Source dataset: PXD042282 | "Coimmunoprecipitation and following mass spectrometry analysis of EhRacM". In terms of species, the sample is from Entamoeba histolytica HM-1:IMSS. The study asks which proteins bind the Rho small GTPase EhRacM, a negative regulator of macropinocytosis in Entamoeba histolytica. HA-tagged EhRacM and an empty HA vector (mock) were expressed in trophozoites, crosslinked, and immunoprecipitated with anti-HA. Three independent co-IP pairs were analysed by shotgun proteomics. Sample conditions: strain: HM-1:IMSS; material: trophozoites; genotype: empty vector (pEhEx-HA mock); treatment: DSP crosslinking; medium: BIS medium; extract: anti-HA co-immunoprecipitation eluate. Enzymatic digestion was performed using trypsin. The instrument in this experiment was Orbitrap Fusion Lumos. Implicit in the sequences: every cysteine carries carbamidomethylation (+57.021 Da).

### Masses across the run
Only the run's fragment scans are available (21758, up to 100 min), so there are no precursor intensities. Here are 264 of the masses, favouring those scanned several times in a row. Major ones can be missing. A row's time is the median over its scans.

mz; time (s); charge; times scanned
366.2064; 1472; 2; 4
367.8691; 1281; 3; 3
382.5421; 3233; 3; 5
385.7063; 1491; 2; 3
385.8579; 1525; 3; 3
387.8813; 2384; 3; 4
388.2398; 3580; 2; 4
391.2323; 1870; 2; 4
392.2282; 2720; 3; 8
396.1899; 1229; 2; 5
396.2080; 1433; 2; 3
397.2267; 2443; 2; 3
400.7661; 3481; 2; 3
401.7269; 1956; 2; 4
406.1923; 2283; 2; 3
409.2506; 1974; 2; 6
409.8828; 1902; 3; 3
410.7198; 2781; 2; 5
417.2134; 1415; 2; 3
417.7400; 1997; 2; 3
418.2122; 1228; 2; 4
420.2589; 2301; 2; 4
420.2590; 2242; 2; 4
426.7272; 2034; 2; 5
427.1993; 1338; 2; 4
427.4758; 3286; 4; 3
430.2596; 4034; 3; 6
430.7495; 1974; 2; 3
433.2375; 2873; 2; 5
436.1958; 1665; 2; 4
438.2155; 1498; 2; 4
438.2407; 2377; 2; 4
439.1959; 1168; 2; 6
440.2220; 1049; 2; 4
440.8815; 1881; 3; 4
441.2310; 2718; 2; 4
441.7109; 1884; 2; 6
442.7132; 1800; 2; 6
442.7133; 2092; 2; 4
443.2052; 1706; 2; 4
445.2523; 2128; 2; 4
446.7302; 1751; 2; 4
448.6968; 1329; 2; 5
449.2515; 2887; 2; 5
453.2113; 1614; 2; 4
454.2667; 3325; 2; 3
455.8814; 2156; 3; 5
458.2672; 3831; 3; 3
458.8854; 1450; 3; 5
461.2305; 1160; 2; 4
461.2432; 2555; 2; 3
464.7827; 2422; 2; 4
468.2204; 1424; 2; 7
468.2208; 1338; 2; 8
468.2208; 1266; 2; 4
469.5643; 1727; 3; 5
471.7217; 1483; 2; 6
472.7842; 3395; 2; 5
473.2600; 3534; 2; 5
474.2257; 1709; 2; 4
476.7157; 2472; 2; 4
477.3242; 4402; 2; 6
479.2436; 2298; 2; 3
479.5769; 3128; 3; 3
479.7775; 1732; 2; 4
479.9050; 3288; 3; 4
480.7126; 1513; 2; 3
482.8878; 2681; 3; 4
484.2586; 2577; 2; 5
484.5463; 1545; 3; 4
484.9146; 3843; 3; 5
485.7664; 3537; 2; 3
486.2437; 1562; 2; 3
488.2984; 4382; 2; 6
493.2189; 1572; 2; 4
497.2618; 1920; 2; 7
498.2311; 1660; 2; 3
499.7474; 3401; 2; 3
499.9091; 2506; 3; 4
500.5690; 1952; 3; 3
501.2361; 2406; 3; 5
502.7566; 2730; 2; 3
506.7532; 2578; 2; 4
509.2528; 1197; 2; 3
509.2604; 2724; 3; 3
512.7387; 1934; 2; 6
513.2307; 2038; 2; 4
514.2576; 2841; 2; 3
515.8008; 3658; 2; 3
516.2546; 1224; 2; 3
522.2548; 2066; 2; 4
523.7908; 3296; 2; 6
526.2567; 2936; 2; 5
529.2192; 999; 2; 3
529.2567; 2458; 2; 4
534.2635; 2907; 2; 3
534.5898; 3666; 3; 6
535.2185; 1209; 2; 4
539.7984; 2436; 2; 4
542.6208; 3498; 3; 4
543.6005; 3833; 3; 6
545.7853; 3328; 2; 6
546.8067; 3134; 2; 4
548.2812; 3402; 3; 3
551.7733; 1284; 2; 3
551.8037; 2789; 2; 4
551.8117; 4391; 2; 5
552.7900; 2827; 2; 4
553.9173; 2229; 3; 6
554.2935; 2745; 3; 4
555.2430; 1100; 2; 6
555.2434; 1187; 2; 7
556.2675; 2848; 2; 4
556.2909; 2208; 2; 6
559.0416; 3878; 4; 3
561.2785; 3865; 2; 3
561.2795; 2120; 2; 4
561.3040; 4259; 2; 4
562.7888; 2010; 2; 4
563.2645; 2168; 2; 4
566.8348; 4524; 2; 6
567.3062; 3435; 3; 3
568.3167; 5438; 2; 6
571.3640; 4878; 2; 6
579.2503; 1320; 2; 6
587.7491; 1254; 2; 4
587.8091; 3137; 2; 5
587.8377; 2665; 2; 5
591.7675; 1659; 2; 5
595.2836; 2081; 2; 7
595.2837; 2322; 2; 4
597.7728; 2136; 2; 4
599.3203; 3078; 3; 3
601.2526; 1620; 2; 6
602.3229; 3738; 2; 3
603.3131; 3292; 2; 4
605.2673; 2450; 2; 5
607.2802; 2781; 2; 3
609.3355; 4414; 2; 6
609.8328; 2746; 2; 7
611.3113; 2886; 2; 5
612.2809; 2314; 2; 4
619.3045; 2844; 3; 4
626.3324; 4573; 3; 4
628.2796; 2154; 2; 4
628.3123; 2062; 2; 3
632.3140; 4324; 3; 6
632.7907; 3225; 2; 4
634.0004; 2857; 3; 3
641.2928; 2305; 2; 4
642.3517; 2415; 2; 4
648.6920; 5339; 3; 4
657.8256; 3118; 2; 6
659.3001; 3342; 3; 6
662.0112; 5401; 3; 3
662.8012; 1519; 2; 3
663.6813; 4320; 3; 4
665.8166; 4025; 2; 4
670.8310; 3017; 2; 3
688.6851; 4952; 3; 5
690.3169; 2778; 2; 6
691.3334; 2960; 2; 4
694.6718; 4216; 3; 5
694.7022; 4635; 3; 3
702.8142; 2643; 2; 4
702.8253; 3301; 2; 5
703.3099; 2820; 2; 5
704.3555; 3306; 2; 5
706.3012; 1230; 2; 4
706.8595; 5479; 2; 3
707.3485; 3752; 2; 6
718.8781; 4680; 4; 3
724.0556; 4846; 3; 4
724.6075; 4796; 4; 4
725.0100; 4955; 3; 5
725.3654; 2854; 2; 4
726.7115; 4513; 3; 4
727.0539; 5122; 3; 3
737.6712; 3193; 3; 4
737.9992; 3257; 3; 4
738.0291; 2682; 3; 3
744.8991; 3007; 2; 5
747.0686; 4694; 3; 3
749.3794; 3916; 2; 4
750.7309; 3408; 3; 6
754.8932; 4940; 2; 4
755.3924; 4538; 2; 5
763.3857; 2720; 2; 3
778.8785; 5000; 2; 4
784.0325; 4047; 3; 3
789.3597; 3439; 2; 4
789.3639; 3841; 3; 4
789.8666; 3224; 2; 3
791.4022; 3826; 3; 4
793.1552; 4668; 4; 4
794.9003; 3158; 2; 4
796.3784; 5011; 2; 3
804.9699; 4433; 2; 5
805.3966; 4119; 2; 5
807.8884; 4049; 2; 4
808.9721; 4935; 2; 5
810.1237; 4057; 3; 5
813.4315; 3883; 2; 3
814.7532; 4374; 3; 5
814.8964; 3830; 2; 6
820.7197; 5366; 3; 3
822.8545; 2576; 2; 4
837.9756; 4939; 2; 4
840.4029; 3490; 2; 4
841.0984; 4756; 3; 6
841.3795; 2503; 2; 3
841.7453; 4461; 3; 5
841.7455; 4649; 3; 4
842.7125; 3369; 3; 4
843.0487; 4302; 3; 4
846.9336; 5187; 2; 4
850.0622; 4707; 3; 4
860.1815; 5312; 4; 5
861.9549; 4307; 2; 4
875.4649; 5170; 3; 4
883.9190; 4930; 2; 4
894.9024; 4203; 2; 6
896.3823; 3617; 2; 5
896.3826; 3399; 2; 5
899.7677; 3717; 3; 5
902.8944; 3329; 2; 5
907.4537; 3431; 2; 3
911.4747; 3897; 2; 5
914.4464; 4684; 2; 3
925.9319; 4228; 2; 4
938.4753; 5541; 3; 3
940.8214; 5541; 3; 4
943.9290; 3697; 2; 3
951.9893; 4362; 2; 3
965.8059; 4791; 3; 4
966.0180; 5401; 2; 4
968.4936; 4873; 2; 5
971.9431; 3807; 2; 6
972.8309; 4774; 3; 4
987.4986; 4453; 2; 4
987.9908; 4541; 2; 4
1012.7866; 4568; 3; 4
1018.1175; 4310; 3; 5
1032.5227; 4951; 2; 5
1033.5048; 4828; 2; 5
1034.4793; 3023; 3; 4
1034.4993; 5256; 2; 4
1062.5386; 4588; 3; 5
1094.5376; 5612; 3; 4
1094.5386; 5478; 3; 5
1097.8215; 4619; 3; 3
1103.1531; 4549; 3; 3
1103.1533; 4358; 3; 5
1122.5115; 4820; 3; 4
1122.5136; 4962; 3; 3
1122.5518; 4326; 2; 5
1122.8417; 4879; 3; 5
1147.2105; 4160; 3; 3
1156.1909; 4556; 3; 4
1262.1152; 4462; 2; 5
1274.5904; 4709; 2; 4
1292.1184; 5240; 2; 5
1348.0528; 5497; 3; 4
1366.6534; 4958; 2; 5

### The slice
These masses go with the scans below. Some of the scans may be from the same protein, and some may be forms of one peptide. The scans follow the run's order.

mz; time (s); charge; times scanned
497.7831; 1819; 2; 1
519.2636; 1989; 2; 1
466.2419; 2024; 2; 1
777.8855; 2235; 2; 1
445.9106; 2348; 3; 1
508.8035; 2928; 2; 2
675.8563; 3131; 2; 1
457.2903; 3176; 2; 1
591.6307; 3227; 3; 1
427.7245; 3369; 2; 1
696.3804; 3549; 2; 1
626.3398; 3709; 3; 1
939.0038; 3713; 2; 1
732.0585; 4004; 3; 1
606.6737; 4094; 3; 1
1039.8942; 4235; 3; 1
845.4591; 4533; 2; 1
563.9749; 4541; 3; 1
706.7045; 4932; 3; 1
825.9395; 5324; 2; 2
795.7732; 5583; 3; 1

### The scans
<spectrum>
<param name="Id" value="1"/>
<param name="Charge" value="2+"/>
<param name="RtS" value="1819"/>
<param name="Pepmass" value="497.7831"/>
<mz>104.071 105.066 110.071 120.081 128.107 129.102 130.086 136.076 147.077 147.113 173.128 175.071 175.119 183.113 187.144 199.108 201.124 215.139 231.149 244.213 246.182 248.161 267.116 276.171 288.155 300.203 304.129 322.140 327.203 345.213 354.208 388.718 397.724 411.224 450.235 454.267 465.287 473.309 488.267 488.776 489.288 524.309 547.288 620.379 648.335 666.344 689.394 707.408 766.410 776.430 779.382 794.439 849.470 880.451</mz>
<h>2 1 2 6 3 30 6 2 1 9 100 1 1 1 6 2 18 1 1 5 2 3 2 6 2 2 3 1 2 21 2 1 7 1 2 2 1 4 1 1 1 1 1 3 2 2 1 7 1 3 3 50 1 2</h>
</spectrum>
Possible identities: {"SISSFKPTK": "firm"}
Explained peaks: 173.128 a2, 794.439 y7, 129.102 y1-H2O, 345.213 y3, 201.124 b2, 147.113 y1, 397.724 y7 2+, 707.408 y6, 276.171 internal-FK, 120.081 imm. F, 130.086 y1-NH3, 473.309 y4, 248.161 y2, 304.129 internal-SSF-H2O, 620.379 y5, 776.430 y7-H2O, 450.235 internal-SSFK, 327.203 y3-H2O, 199.108 internal-PT, 454.267 y8 2+, 288.155 b3, 354.208 y6 2+, 147.077 internal-SS-CO, 183.113 b2-H2O, 388.718 y7-H2O 2+, 175.071 internal-SS, 488.776 precursor-H2O 2+, 322.140 internal-SSF, 689.394 y6-H2O

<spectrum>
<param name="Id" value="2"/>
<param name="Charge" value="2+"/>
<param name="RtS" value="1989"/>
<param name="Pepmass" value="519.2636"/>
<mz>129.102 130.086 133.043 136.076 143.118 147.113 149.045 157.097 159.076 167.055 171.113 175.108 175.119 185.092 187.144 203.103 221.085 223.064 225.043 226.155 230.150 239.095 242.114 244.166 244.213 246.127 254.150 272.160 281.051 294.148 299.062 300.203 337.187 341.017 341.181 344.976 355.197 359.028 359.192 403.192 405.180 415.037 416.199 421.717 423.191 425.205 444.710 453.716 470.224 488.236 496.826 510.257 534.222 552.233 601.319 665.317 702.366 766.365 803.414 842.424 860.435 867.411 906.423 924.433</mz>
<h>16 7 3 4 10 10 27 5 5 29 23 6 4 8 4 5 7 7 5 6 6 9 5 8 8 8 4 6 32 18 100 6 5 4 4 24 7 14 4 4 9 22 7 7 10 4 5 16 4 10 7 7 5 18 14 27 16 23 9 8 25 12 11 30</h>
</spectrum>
Possible identities: {"LGTTLEEM(ox)K": "firm"}
Explained peaks: 924.433 y8, 665.317 y5, 860.435 y8-CH4SO, 766.365 y6, 171.113 b2, 552.233 y4, 294.148 y2, 453.716 y8-H2O 2+, 129.102 y1-H2O, 702.366 y6-CH4SO, 601.319 y5-CH4SO, 867.411 y7, 906.423 y8-H2O, 147.113 y1, 143.118 a2, 423.191 y3, 488.236 y4-CH4SO, 803.414 y7-CH4SO, 405.180 y3-H2O, 244.166 a3, 130.086 y1-NH3, 510.257 precursor-H2O 2+, 355.197 b4-H2O, 230.150 y2-CH4SO, 272.160 b3, 534.222 y4-H2O, 425.205 y7-H2O 2+, 359.192 y3-CH4SO, 254.150 b3-H2O

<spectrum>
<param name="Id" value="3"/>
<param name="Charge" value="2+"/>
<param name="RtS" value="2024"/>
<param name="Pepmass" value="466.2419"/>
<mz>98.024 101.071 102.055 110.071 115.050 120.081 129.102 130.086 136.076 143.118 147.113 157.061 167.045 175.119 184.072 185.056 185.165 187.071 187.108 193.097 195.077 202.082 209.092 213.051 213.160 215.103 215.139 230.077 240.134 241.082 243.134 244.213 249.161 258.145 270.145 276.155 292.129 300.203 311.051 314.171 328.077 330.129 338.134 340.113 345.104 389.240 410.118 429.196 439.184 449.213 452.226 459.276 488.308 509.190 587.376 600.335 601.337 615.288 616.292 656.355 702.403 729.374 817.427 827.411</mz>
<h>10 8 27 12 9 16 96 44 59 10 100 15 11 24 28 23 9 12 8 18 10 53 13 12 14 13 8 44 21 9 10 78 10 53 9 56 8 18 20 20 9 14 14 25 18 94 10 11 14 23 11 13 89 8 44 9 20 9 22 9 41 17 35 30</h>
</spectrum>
Possible identities: {"NDDVVLEK": "firm"}
Explained peaks: 147.113 y1, 129.102 y1-H2O, 389.240 y3, 488.308 y4, 276.155 y2, 258.145 y2-H2O, 202.082 a2, 587.376 y5, 130.086 y1-NH3, 230.077 b2, 702.403 y6, 817.427 y7, 102.055 imm. E, 314.171 internal-DVV, 345.104 b3, 330.129 internal-DDV, 213.160 internal-VL, 215.103 internal-DV, 213.051 b2-NH3, 429.196 internal-DDVV, 243.134 internal-LE, 185.165 internal-VL-CO, 328.077 b3-NH3, 187.108 internal-DV-CO, 215.139 internal-LE-CO

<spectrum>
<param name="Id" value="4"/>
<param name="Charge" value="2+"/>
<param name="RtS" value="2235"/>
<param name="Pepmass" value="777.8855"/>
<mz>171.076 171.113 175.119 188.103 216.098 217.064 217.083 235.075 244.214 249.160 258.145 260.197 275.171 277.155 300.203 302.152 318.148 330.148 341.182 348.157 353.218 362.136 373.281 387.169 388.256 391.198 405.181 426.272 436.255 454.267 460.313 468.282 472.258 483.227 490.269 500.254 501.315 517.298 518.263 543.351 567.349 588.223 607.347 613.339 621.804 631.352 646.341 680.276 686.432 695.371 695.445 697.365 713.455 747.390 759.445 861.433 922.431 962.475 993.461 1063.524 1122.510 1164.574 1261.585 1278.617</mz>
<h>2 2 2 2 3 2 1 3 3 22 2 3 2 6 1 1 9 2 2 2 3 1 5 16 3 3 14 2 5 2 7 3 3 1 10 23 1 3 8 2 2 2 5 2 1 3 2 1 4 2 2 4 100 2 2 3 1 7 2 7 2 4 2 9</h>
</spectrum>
Possible identities: {"YINTTTNTEEIQK": "firm"}
Explained peaks: 249.160 a2, 1278.617 y11, 1063.524 y9, 962.475 y8, 277.155 b2, 1164.574 y10, 391.198 b3, 861.433 y7, 388.256 y3, 517.298 y4, 747.390 y6, 258.145 y2-NH3, 275.171 y2, 1261.585 y11-NH3, 646.341 y5

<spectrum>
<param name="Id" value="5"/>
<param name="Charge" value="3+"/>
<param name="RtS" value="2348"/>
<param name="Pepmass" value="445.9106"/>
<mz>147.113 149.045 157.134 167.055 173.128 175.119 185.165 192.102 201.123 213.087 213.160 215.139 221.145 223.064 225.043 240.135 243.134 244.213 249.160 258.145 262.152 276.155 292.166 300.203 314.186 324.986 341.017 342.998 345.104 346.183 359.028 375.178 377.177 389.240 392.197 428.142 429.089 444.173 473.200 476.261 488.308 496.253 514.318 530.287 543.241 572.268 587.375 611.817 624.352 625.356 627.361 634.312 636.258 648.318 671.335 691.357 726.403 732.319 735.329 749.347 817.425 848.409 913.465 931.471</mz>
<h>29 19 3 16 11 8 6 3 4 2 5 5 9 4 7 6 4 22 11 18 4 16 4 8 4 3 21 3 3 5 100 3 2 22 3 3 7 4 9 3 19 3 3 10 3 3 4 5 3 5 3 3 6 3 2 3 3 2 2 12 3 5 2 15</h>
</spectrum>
Compared with scan 3, this peptide measures about 404.24 Da heavier. Recurring here: that scan's y1, y2, y3, y4, y5 and y7. Moved by the same mass: scan 3's b2 to 634.312 (b5 here), b3 to 749.347 (b6 here).
Possible identities: {"LYKNDDVVLEK": "firm"}
Explained peaks: 147.113 y1, 389.240 y3, 488.308 y4, 258.145 y2-H2O, 276.155 y2, 931.471 y8, 749.347 b6, 249.160 a2, 530.287 y9 2+, 473.200 internal-KNDD, 611.817 y10 2+, 848.409 b7, 444.173 internal-NDDV, 587.375 y5, 375.178 b6 2+, 634.312 b5, 817.425 y7, 345.104 internal-NDD, 732.319 b6-NH3, 913.465 y8-H2O

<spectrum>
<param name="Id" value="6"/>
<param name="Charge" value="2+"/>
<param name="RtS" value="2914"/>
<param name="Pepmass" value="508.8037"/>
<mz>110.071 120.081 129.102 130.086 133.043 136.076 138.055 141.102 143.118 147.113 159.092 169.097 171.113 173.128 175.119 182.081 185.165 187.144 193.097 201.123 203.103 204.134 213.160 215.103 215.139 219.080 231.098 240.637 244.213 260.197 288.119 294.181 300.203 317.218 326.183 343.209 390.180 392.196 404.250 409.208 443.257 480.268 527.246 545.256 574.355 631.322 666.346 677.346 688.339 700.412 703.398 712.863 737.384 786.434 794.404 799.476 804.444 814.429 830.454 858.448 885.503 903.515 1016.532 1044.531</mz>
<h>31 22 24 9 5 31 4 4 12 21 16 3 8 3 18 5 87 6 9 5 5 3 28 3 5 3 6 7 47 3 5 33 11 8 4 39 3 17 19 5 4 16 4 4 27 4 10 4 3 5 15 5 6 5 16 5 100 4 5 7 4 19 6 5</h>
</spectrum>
Possible identities: {"IVTEGISGLK": "firm"}
Explained peaks: 804.444 y8, 185.165 a2, 213.160 b2, 574.355 y6, 129.102 y1-H2O, 147.113 y1, 404.250 y4, 903.515 y9, 703.398 y7, 143.118 internal-GI-CO, 130.086 y1-NH3, 171.113 internal-GI, 317.218 y3, 231.098 internal-TE, 203.103 internal-TE-CO, 288.119 internal-TEG, 201.123 internal-VT, 786.434 y8-H2O, 885.503 y9-H2O, 260.197 y2, 173.128 internal-VT-CO

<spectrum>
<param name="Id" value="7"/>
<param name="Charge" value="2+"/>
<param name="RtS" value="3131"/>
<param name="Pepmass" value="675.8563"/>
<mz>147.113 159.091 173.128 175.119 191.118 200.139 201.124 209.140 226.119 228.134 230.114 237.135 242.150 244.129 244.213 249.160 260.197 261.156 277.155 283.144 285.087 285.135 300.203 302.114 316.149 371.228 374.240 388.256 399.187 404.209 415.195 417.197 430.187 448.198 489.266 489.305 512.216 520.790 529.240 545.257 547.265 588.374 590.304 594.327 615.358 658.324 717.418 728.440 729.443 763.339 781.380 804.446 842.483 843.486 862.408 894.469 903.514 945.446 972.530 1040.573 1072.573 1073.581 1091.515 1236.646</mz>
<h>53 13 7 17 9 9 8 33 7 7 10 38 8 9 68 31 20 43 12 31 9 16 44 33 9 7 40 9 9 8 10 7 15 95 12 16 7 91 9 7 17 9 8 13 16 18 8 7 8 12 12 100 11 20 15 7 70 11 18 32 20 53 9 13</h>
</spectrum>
Possible identities: {"YFHVSEVTQIK": "firm"}
Explained peaks: 804.446 y7, 448.198 b3, 520.790 y9 2+, 903.514 y8, 147.113 y1, 237.135 internal-HV, 209.140 internal-HV-CO, 1040.573 y9, 283.144 a2, 260.197 y2, 547.265 b4, 285.135 internal-FH, 489.305 y4, 430.187 b3-H2O, 862.408 b7, 594.327 y10 2+, 763.339 b6, 945.446 b8-H2O, 230.114 internal-TQ, 588.374 y5, 1091.515 b9, 316.149 internal-VSE, 388.256 y3, 201.124 internal-VT, 717.418 y6, 242.150 internal-QI, 173.128 internal-VT-CO, 371.228 y3-NH3, 417.197 internal-SEVT

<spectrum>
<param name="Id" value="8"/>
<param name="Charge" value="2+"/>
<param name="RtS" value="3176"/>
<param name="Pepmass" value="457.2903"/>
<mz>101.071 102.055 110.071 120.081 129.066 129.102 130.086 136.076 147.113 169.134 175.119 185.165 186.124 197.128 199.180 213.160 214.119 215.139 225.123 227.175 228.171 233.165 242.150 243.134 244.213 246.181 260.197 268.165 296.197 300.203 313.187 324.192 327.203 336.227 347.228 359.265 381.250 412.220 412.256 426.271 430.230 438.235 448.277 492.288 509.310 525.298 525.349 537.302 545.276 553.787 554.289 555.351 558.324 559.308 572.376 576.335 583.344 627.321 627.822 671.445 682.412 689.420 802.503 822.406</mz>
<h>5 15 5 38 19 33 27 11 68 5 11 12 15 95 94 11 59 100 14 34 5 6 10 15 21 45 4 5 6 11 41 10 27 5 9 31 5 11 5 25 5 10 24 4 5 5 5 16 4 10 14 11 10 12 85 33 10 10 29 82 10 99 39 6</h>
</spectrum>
Possible identities: {"EIVNVIVK": "good"}
Explained peaks: 215.139 a2, 572.376 y5, 671.445 y6, 147.113 y1, 246.181 y2, 313.187 internal-VNV, 129.102 y1-H2O, 359.265 y3, 130.086 y1-NH3, 327.203 internal-IVN, 426.271 internal-IVNV, 537.302 b5-H2O, 102.055 a1, 243.134 b2, 225.123 b2-H2O, 555.351 y5-NH3, 438.235 b4-H2O, 324.192 b3-H2O, 228.171 y2-H2O, 336.227 y6 2+

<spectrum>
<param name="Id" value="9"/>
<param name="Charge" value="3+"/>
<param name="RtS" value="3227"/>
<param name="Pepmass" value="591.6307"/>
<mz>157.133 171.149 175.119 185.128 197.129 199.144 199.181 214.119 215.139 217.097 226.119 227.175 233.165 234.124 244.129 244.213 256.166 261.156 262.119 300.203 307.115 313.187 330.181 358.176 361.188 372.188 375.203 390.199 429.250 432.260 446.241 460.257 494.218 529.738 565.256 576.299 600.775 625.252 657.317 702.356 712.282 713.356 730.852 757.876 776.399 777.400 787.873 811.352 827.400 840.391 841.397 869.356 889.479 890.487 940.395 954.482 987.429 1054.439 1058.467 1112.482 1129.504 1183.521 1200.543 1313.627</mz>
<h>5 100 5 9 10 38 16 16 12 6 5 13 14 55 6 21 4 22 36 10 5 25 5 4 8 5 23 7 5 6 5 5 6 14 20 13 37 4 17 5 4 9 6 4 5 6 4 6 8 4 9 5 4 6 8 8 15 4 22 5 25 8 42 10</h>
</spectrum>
Possible identities: {"VVNFIAAACNHSVENK": "firm"}
Explained peaks: 171.149 a2, 234.124 internal-NF-CO, 1200.543 y11, 199.144 b2, 600.775 y11 2+, 262.119 internal-NF, 1129.504 y10, 313.187 b3, 375.203 internal-NFI, 261.156 y2, 1058.467 y9, 565.256 y10 2+, 657.317 y12 2+, 214.119 internal-VN, 987.429 y8, 529.738 y9 2+, 576.299 y5, 1313.627 y12, 185.128 internal-IA, 713.356 y6, 827.400 y7, 361.188 internal-VNF, 1183.521 y11-NH3, 390.199 y3, 432.260 a4, 730.852 y13 2+, 244.129 y2-NH3, 494.218 y8 2+, 1112.482 y10-NH3, 157.133 internal-IA-CO, 460.257 b4, 372.188 y3-H2O, 446.241 internal-NFIA, 787.873 y14 2+, 256.166 internal-IAA

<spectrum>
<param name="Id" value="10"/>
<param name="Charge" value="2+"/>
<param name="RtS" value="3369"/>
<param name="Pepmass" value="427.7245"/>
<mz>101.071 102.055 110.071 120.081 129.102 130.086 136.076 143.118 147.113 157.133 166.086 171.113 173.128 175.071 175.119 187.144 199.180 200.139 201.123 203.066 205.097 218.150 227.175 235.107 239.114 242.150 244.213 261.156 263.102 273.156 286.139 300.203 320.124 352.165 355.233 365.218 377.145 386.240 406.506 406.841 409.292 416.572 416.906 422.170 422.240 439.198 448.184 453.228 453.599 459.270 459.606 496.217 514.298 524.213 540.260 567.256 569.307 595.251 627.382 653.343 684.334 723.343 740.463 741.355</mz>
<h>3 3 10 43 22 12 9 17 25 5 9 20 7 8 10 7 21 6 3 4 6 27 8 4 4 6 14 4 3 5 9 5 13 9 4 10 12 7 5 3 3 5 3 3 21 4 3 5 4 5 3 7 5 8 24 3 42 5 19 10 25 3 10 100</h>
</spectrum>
Possible identities: {"LGDFGFAK": "firm"}
Explained peaks: 741.355 y7, 120.081 imm. F, 569.307 y5, 218.150 y2, 684.334 y6, 147.113 y1, 129.102 y1-H2O, 422.240 y4, 171.113 b2, 143.118 a2, 320.124 internal-GDF, 130.086 y1-NH3, 377.145 internal-GDFG, 365.218 y3, 352.165 internal-FGF, 286.139 b3, 200.139 y2-H2O, 205.097 internal-FG, 235.107 internal-DF-CO, 201.123 y2-NH3, 263.102 internal-DF, 723.343 y7-H2O

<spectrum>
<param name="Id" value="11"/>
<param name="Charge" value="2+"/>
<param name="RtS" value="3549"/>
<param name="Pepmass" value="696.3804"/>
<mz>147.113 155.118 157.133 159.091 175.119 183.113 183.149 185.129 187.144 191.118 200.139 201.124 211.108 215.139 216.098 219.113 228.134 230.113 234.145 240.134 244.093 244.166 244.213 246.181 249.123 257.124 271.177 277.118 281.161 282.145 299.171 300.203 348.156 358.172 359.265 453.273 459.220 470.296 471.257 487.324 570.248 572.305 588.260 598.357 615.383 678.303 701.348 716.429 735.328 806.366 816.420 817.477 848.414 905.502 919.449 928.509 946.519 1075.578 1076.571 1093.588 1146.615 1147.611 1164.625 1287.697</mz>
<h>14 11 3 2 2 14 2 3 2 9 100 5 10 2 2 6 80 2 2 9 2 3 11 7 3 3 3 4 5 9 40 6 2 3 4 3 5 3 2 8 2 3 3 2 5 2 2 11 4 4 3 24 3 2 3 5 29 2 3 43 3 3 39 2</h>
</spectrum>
Possible identities: {"NLAFETTQQIVK": "firm"}
Explained peaks: 200.139 a2, 228.134 b2, 1093.588 y9, 299.171 b3, 1164.625 y10, 946.519 y8, 817.477 y7, 147.113 y1, 716.429 y6, 211.108 b2-NH3, 282.145 b3-NH3, 191.118 internal-AF-CO, 487.324 y4, 246.181 y2, 219.113 internal-AF, 615.383 y5, 928.509 y8-H2O, 459.220 internal-TTQQ, 281.161 b3-H2O, 359.265 y3, 277.118 internal-FE, 358.172 internal-TQQ, 257.124 internal-QQ, 1147.611 y10-H2O M+1, 1076.571 y9-NH3, 470.296 y4-NH3, 249.123 internal-FE-CO, 185.129 internal-LA, 271.177 a3, 157.133 internal-LA-CO, 1146.615 y10-H2O, 230.113 internal-TQ, 1075.578 y9-H2O, 471.257 internal-TQQI, 598.357 y5-NH3, 348.156 internal-AFE

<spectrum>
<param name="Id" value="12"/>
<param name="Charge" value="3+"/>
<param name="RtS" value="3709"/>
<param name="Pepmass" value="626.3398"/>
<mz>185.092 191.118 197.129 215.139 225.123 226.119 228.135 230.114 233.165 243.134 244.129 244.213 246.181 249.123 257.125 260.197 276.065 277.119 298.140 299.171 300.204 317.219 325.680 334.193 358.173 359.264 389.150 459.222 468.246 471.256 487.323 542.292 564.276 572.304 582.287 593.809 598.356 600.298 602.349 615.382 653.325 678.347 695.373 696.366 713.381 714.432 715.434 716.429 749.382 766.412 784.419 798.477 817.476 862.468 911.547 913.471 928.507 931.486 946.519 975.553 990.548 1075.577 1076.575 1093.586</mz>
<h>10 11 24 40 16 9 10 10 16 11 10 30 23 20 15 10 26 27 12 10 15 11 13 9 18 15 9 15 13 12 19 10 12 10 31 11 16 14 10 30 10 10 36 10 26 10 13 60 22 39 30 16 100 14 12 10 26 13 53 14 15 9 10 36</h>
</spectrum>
Compared with scan 11, the neutral mass is about 485.25 Da heavier. Recurring here: that scan's y2, y3, y4, y5, y6, y7, y8 and y9. Moved by the same mass: scan 11's b2 to 713.381 (b6 here), b3 to 784.419 (b7 here).
Possible identities: {"ELDKNLAFETTQQIVK": "firm"}
Explained peaks: 817.476 y7, 716.429 y6, 946.519 y8, 215.139 a2, 766.412 b7-H2O, 1093.586 y9, 695.373 b6-H2O, 582.287 b5-H2O, 784.419 b7, 615.382 y5, 277.119 internal-FE, 928.507 y8-H2O, 713.381 b6, 246.181 y2, 249.123 internal-FE-CO, 487.323 y4, 358.173 internal-DKN, 225.123 b2-H2O, 598.356 y5-NH3, 257.125 internal-QQ, 459.222 internal-TTQQ, 359.264 y3, 600.298 b5, 468.246 b4-H2O, 931.486 b8, 471.256 internal-LDKN, 243.134 b2, 228.135 internal-NL, 230.114 internal-TQ, 572.304 a5, 913.471 b8-H2O, 1076.575 y9-H2O M+1, 244.129 internal-DK, 299.171 internal-NLA, 1075.577 y9-H2O

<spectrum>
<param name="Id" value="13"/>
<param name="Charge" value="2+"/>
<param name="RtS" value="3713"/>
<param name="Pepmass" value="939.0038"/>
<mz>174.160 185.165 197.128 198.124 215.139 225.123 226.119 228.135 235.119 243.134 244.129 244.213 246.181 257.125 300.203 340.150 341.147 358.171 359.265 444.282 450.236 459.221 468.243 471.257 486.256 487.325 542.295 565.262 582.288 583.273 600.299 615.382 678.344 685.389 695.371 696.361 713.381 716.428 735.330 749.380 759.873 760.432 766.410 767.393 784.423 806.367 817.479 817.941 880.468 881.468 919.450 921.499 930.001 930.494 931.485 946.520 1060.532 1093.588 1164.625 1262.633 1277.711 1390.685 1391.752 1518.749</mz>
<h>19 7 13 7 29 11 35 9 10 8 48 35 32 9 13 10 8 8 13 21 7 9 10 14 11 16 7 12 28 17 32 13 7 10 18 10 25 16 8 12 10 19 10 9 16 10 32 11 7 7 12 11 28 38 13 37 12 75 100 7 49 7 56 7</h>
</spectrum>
The same neutral mass as scan 12, at another charge and at about the same time. Recurring here: that scan's y2, y3, y4, y5, y6, y7, y8 and y9.
Possible identities: {"ELDKNLAFETTQQIVK": "firm"}
Explained peaks: 1164.625 y10, 1093.588 y9, 1391.752 y12, 1277.711 y11, 244.129 internal-DK, 930.494 precursor-NH3 2+, 946.520 y8, 246.181 y2, 600.299 b5, 817.479 y7, 215.139 a2, 930.001 precursor-H2O 2+, 582.288 b5-H2O, 713.381 b6, 760.432 y13 2+, 695.371 b6-H2O, 583.273 b5-NH3, 784.423 b7, 487.325 y4, 716.428 y6, 471.257 internal-LDKN, 359.265 y3, 931.485 b8, 615.382 y5, 1060.532 b9, 817.941 y14 2+, 225.123 b2-H2O, 486.256 b4, 685.389 a6, 468.243 b4-H2O, 340.150 b3-H2O, 696.361 b6-NH3, 766.410 b7-H2O, 759.873 b13 2+, 228.135 internal-NL, 459.221 internal-TTQQ, 257.125 internal-QQ, 767.393 b7-NH3, 358.171 internal-DKN, 243.134 b2, 1518.749 b13, 1390.685 b12, 1262.633 b11

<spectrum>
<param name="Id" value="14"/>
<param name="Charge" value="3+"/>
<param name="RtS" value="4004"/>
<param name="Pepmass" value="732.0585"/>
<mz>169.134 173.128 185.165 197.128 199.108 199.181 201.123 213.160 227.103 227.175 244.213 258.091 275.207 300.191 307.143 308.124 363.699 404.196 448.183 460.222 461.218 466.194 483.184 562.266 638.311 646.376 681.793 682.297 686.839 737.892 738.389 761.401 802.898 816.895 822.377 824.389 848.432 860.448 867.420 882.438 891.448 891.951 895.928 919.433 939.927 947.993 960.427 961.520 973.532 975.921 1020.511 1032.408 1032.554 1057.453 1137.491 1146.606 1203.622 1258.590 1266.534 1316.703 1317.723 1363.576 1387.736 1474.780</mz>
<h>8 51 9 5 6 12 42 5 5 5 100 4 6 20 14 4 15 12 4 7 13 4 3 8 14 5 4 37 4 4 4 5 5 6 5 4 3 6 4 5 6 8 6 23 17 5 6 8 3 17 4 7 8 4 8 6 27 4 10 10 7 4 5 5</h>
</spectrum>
Possible identities: {"SIVLSGYSALGNASIDEEIKK": "firm"}
Explained peaks: 173.128 a2, 201.123 b2, 1203.622 y11, 300.191 b3, 1316.703 y12, 891.951 y17 2+ M+1, 961.520 y8, 1032.554 y9, 275.207 y2, 891.448 y17 2+, 860.448 b9-H2O, 1146.606 y10, 1474.780 y14, 761.401 y6, 646.376 y5, 947.993 y18 2+, 1387.736 y13, 882.438 y17-H2O 2+, 308.124 internal-SGY, 738.389 y14 2+ M+1, 737.892 y14 2+, 973.532 b10-H2O

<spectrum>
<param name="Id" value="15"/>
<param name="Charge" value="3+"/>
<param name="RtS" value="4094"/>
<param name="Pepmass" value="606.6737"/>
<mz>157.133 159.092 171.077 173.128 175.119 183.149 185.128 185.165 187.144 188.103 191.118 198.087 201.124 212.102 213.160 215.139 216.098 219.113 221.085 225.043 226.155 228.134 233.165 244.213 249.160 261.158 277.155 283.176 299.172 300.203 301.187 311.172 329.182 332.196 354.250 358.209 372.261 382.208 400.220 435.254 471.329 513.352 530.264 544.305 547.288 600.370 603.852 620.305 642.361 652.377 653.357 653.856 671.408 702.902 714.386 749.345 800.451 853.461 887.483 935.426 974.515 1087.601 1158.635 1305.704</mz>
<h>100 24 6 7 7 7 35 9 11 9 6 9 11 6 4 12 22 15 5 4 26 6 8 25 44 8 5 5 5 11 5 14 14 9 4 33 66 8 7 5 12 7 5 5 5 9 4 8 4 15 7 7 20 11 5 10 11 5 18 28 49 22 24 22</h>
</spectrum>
Possible identities: {"ALNTLFALSSEAEVPKK": "firm"}
Explained peaks: 157.133 a2, 372.261 y3, 974.515 y9, 185.128 b2, 226.155 internal-PK, 1158.635 y11, 1087.601 y10, 216.098 internal-NT, 1305.704 y12, 671.408 y6, 887.483 y8, 219.113 internal-FA, 311.172 internal-LNT-H2O, 329.182 internal-LNT, 471.329 y4, 215.139 internal-TL, 187.144 internal-TL-CO, 201.124 internal-LS, 800.451 y7, 332.196 internal-LFA, 188.103 internal-NT-CO, 600.370 y5, 198.087 internal-NT-H2O, 261.158 internal-LF, 382.208 b4-H2O, 233.165 internal-LF-CO, 653.856 y12 2+ M+1, 653.357 y12 2+, 400.220 b4, 173.128 internal-LS-CO, 191.118 internal-FA-CO, 228.134 internal-LN, 299.172 b3, 714.386 b7-NH3, 544.305 y10 2+, 642.361 b6-H2O, 354.250 y3-H2O

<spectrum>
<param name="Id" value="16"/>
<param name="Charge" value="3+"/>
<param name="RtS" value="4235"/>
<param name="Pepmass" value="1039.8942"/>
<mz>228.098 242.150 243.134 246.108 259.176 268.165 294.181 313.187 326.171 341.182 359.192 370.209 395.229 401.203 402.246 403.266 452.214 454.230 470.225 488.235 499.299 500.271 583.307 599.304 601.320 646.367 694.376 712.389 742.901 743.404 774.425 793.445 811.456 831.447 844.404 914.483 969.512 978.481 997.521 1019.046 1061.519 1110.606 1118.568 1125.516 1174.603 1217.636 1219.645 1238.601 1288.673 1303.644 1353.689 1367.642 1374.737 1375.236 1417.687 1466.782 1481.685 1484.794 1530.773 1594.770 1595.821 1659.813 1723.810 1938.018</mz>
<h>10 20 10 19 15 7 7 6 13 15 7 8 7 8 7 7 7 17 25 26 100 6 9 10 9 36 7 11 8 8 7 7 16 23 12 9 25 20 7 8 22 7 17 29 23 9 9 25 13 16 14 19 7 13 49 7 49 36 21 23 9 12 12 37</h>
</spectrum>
Possible identities: {"GIAQPTITEGIVPVEQPVAVTQEEIDKQK": "good"}
Explained peaks: 1938.018 y17, 1484.794 y13, 969.512 y17 2+, 242.150 b3, 454.230 internal-PVEQ, 1118.568 y9, 1375.236 y25 2+ M+1, 1288.673 y11, 326.171 internal-PVE, 599.304 internal-PTITEG, 1595.821 y14-NH3, 1217.636 y10, 743.404 y13 2+ M+1, 742.901 y13 2+, 401.203 internal-ITEG, 1019.046 y18 2+, 370.209 b4, 694.376 y12 2+, 1466.782 y13-H2O, 403.266 y3, 1374.737 y25 2+, 268.165 internal-PVA, 313.187 internal-IAQ

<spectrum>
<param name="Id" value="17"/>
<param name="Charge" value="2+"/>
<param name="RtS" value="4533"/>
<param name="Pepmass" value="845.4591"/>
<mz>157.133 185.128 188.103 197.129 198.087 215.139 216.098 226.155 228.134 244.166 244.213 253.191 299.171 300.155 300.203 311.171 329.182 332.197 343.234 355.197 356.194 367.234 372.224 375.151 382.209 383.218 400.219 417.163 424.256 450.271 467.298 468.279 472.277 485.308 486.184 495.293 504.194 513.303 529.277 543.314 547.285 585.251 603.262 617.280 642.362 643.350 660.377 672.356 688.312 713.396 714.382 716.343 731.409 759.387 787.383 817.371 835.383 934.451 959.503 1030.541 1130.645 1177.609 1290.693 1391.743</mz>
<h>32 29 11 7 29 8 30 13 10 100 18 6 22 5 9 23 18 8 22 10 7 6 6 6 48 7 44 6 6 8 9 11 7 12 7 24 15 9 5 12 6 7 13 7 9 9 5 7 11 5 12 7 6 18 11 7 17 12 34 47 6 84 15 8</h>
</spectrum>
Relative to scan 15, the neutral mass is about 128.10 Da lighter. Shared peaks include that scan's b2, b3 and b4. Shifted by that mass: scan 15's y3 to 244.166 (y2 here), y4 to 343.234 (y3 here), y5 to 472.277 (y4 here), y6 to 543.314 (y5 here), y7 to 672.356 (y6 here).
Possible identities: {"ALNTLFALSSEAEVPK": "firm"}
Explained peaks: 244.166 y2, 1177.609 y11, 382.209 b4-H2O, 1030.541 y10, 400.219 b4, 959.503 y9, 157.133 a2, 216.098 internal-NT, 185.128 b2, 198.087 internal-NT-H2O, 495.293 b5-H2O, 311.171 internal-LNT-H2O, 343.234 y3, 299.171 b3, 759.387 y7, 329.182 internal-LNT, 1290.693 y12, 226.155 y2-H2O, 543.314 y5, 485.308 a5, 714.382 b7-NH3, 188.103 internal-NT-CO, 228.134 internal-LN, 513.303 b5, 643.350 b6-NH3, 642.362 b6-H2O, 332.197 internal-LFA, 215.139 internal-TL, 1391.743 y13, 472.277 y4, 672.356 y6, 197.129 internal-VP, 372.224 a4, 417.163 internal-SEAE, 731.409 b7, 375.151 internal-SSEA, 300.155 internal-AEV, 660.377 b6, 713.396 b7-H2O

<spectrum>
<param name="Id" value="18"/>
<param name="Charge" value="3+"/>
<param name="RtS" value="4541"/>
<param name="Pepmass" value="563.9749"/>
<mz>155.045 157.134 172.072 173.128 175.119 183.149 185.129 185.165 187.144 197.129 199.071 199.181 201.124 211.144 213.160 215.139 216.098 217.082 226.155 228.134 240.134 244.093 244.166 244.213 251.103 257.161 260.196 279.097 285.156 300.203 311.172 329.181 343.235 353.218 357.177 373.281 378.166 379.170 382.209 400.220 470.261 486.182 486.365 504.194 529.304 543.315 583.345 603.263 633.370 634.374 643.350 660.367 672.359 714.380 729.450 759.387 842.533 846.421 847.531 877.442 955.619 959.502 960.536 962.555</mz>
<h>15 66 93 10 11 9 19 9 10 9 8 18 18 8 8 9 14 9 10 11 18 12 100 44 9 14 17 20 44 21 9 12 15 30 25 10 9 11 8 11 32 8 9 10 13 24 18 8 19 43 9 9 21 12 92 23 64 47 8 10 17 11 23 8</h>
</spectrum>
Same neutral mass as scan 17, at another charge and at about the same time. Recurring here: scan 17's b4, b6, y2, y3, y5, y6, y7 and y9.
Possible identities: {"ALNTLFALSSEAEVPK": "firm"}
Explained peaks: 244.166 y2, 157.134 a2, 846.421 y8, 543.315 y5, 759.387 y7, 672.359 y6, 185.129 b2, 343.235 y3, 329.181 internal-LNT, 714.380 b7-NH3, 400.220 b4, 959.502 y9, 226.155 y2-H2O, 311.172 internal-LNT-H2O, 643.350 b6-NH3, 660.367 b6, 382.209 b4-H2O
Likely interfering peptide: GNLINELLIK [z=2] - 172.072 b2, 260.196 y2, 285.156 b3, 373.281 y3, 486.365 y4, 729.450 y6, 842.533 y7, 955.619 y8

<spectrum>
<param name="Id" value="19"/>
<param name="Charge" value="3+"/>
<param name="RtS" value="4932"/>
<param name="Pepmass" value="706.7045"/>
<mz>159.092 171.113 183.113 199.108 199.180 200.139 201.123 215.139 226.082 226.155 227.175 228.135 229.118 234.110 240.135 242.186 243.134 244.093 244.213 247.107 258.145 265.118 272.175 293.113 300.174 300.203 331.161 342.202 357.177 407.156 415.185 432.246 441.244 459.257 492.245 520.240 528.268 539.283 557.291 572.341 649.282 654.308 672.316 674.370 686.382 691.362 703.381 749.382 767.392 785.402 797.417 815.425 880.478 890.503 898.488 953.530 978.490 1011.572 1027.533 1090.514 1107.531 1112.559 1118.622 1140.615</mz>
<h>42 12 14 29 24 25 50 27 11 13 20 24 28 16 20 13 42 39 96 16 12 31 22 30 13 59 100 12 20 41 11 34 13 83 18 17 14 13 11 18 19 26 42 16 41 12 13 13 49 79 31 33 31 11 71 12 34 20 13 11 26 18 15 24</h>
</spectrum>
Possible identities: {"EKDALDILLEYENIKPTN": "firm"}
Explained peaks: 331.161 y3, 459.257 y4, 785.402 b7, 898.488 b8, 201.123 internal-LD-CO, 767.392 b7-H2O, 672.316 b6, 243.134 internal-LE, 686.382 y6, 407.156 internal-YEN, 244.093 internal-EN, 978.490 y8, 815.425 y7, 265.118 internal-EY-CO, 880.478 b8-H2O, 797.417 y7-H2O, 293.113 internal-EY, 199.108 internal-PT, 229.118 internal-LD, 215.139 internal-LE-CO, 1107.531 y9, 654.308 b6-H2O, 200.139 internal-NI-CO, 1140.615 b10, 228.135 internal-NI, 199.180 internal-IL-CO, 227.175 internal-IL, 1011.572 b9, 357.177 internal-ENI, 240.135 b2-H2O, 572.341 y5, 520.240 internal-YENI, 234.110 y2, 226.155 internal-KP, 242.186 internal-IK, 441.244 y4-H2O, 539.283 b5-H2O, 171.113 internal-PT-CO, 342.202 internal-LDI, 258.145 b2, 1090.514 y9-NH3, 226.082 internal-EN-H2O, 557.291 b5, 415.185 internal-DALD

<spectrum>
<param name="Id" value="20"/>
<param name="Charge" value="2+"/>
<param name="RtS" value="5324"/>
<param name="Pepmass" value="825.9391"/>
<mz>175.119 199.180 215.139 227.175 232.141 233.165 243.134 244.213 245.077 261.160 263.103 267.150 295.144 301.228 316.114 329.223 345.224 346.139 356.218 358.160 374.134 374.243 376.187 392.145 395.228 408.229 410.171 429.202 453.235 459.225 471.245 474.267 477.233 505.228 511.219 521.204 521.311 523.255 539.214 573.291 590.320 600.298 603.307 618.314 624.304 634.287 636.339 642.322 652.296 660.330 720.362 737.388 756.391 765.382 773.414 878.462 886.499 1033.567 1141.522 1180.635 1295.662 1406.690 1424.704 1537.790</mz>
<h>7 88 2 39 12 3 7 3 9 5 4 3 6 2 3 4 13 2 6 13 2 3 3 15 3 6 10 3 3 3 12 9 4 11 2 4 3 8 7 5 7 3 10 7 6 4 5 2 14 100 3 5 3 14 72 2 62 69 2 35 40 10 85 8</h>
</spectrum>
Possible identities: {"IIEDFFLLGEELGR": "firm"}
Explained peaks: 660.330 y6, 199.180 a2, 1424.704 y12, 773.414 y7, 1033.567 y9, 886.499 y8, 1295.662 y11, 227.175 b2, 1180.635 y10, 392.145 internal-EDF, 765.382 b6, 358.160 internal-IED, 345.224 y3, 471.245 b4, 232.141 y2, 505.228 internal-IEDF, 603.307 y5, 410.171 internal-DFF, 1406.690 y12-H2O, 474.267 y4, 245.077 internal-ED, 523.255 internal-DFFL, 1537.790 y13, 590.320 a5, 175.119 y1, 539.214 internal-EDFF, 243.134 internal-IE, 618.314 b5, 295.144 internal-FF, 356.218 b3, 408.229 internal-FFL, 737.388 a6, 261.160 internal-FL, 263.103 internal-DF, 233.165 internal-FL-CO, 374.243 internal-FLL, 267.150 internal-FF-CO, 316.114 internal-GEE, 756.391 y7-NH3, 453.235 b4-H2O, 600.298 b5-H2O, 521.311 internal-FFLL, 374.134 internal-EDF-H2O, 878.462 b7, 215.139 internal-IE-CO, 642.322 y6-H2O

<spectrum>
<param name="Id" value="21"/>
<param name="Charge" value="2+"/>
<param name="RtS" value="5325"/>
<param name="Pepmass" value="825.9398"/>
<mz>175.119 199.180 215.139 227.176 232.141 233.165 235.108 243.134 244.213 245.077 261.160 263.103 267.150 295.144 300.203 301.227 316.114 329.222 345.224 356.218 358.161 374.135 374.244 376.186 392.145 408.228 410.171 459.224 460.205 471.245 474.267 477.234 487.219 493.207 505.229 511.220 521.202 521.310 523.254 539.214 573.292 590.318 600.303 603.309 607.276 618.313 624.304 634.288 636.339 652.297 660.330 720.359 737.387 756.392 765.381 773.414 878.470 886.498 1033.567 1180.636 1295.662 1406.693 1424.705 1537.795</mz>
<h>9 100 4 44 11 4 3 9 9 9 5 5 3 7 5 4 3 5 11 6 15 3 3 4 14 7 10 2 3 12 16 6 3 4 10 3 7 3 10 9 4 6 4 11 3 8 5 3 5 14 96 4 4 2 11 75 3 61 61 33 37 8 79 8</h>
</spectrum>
The same precursor as scan 20 and at about the same time. Recurring here: that scan's y6, y7, y8, y9, y10, y11, y12 and y13.
Possible identities: {"IIEDFFLLGEELGR": "firm"}
Explained peaks: 199.180 a2, 660.330 y6, 1424.705 y12, 773.414 y7, 1033.567 y9, 886.498 y8, 227.176 b2, 1295.662 y11, 1180.636 y10, 474.267 y4, 358.161 internal-IED, 392.145 internal-EDF, 471.245 b4, 232.141 y2, 345.224 y3, 765.381 b6, 603.309 y5, 505.229 internal-IEDF, 410.171 internal-DFF, 523.254 internal-DFFL, 539.214 internal-EDFF, 245.077 internal-ED, 175.119 y1, 243.134 internal-IE, 1406.693 y12-H2O, 1537.795 y13, 618.313 b5, 295.144 internal-FF, 408.228 internal-FFL, 590.318 a5, 356.218 b3, 263.103 internal-DF, 261.160 internal-FL, 233.165 internal-FL-CO, 215.139 internal-IE-CO, 737.387 a6, 600.303 b5-H2O, 521.310 internal-FFLL, 374.244 internal-FLL, 374.135 internal-EDF-H2O, 316.114 internal-GEE, 235.108 internal-DF-CO, 878.470 b7, 267.150 internal-FF-CO, 756.392 y7-NH3

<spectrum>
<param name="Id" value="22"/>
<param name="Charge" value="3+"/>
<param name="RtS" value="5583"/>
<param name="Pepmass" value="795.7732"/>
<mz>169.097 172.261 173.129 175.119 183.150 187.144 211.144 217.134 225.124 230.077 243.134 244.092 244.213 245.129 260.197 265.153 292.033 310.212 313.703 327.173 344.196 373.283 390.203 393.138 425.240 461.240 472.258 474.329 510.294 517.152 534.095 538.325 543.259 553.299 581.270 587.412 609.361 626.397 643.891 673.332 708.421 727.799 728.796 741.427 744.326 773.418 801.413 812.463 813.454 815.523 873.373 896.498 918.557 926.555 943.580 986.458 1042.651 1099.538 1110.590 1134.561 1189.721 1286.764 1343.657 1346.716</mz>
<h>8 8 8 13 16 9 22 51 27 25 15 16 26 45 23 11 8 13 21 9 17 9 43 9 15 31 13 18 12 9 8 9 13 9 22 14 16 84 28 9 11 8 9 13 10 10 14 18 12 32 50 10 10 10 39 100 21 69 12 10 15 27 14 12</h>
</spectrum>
Possible identities: {"DQSIHYELLPFVQDILTIIK": "firm"}
Explained peaks: 986.458 b8, 1099.538 b9, 217.134 internal-PF-CO, 873.373 b7, 245.129 internal-PF, 943.580 y8, 815.523 y7, 643.891 y11 2+, 1286.764 y11, 225.124 internal-EL-H2O, 260.197 y2, 581.270 b5, 211.144 internal-LP, 1042.651 y9, 474.329 y4, 344.196 internal-PFV, 244.092 b2, 183.150 internal-LP-CO, 243.134 internal-EL, 1189.721 y10, 1343.657 b11, 587.412 y5, 472.258 internal-PFVQ, 543.259 internal-IHYE, 926.555 y8-NH3, 744.326 b6, 187.144 y3 2+, 373.283 y3

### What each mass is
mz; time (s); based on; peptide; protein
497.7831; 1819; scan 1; SISSFKPTK; Uncharacterized protein (C4LU42)
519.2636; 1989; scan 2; LGTTLEEM(ox)K; Uncharacterized protein (C4LU42)
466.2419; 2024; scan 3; NDDVVLEK; Uncharacterized protein (C4LU42)
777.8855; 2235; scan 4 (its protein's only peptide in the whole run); YINTTTNTEEIQK; VHS domain-containing protein (C4LZV9) (rests on one peptide)
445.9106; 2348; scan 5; LYKNDDVVLEK; Uncharacterized protein (C4LU42)
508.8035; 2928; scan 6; IVTEGISGLK; Protein kinase domain containing protein (C4LVP9)
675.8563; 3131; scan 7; YFHVSEVTQIK; Uncharacterized protein (C4LU42)
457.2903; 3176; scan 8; EIVNVIVK; Uncharacterized protein (C4LU42)
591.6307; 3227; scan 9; VVNFIAAACNHSVENK; Uncharacterized protein (C4LU42)
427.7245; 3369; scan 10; LGDFGFAK; Protein kinase domain containing protein (C4LVP9)
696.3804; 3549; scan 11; NLAFETTQQIVK; Uncharacterized protein (C4LU42)
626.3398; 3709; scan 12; ELDKNLAFETTQQIVK; Uncharacterized protein (C4LU42)
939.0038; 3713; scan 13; ELDKNLAFETTQQIVK; Uncharacterized protein (C4LU42)
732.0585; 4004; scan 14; SIVLSGYSALGNASIDEEIKK; Uncharacterized protein (C4LU42)
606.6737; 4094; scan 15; ALNTLFALSSEAEVPKK; Uncharacterized protein (C4LU42)
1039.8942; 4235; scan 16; GIAQPTITEGIVPVEQPVAVTQEEIDKQK; Protein kinase domain containing protein (C4LVP9)
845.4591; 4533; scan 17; ALNTLFALSSEAEVPK; Uncharacterized protein (C4LU42)
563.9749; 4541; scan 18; ALNTLFALSSEAEVPK; Uncharacterized protein (C4LU42)
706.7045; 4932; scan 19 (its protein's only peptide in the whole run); EKDALDILLEYENIKPTN; Uncharacterized protein (C4M0X4) (rests on one peptide)
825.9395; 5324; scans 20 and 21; IIEDFFLLGEELGR; Protein kinase domain containing protein (C4LVP9)
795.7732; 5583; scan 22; DQSIHYELLPFVQDILTIIK; Uncharacterized protein (C4LU42)

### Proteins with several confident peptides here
- Scans 1, 2, 3, 5, 7, 8, 9, 11, 12, 13, 14, 15, 17, 18 and 22: 13 peptides of Uncharacterized protein (EHI_068510, C4LU42). These scans cover residues 515-542, 575-594, 626-706 and 713-721 of its 744 residues.
- Scans 6, 10, 16, 20 and 21: 4 peptides of Protein kinase domain containing protein (EHI_186820, C4LVP9). These scans cover residues 22-31, 90-103, 236-243 and 354-382 of its 419 residues.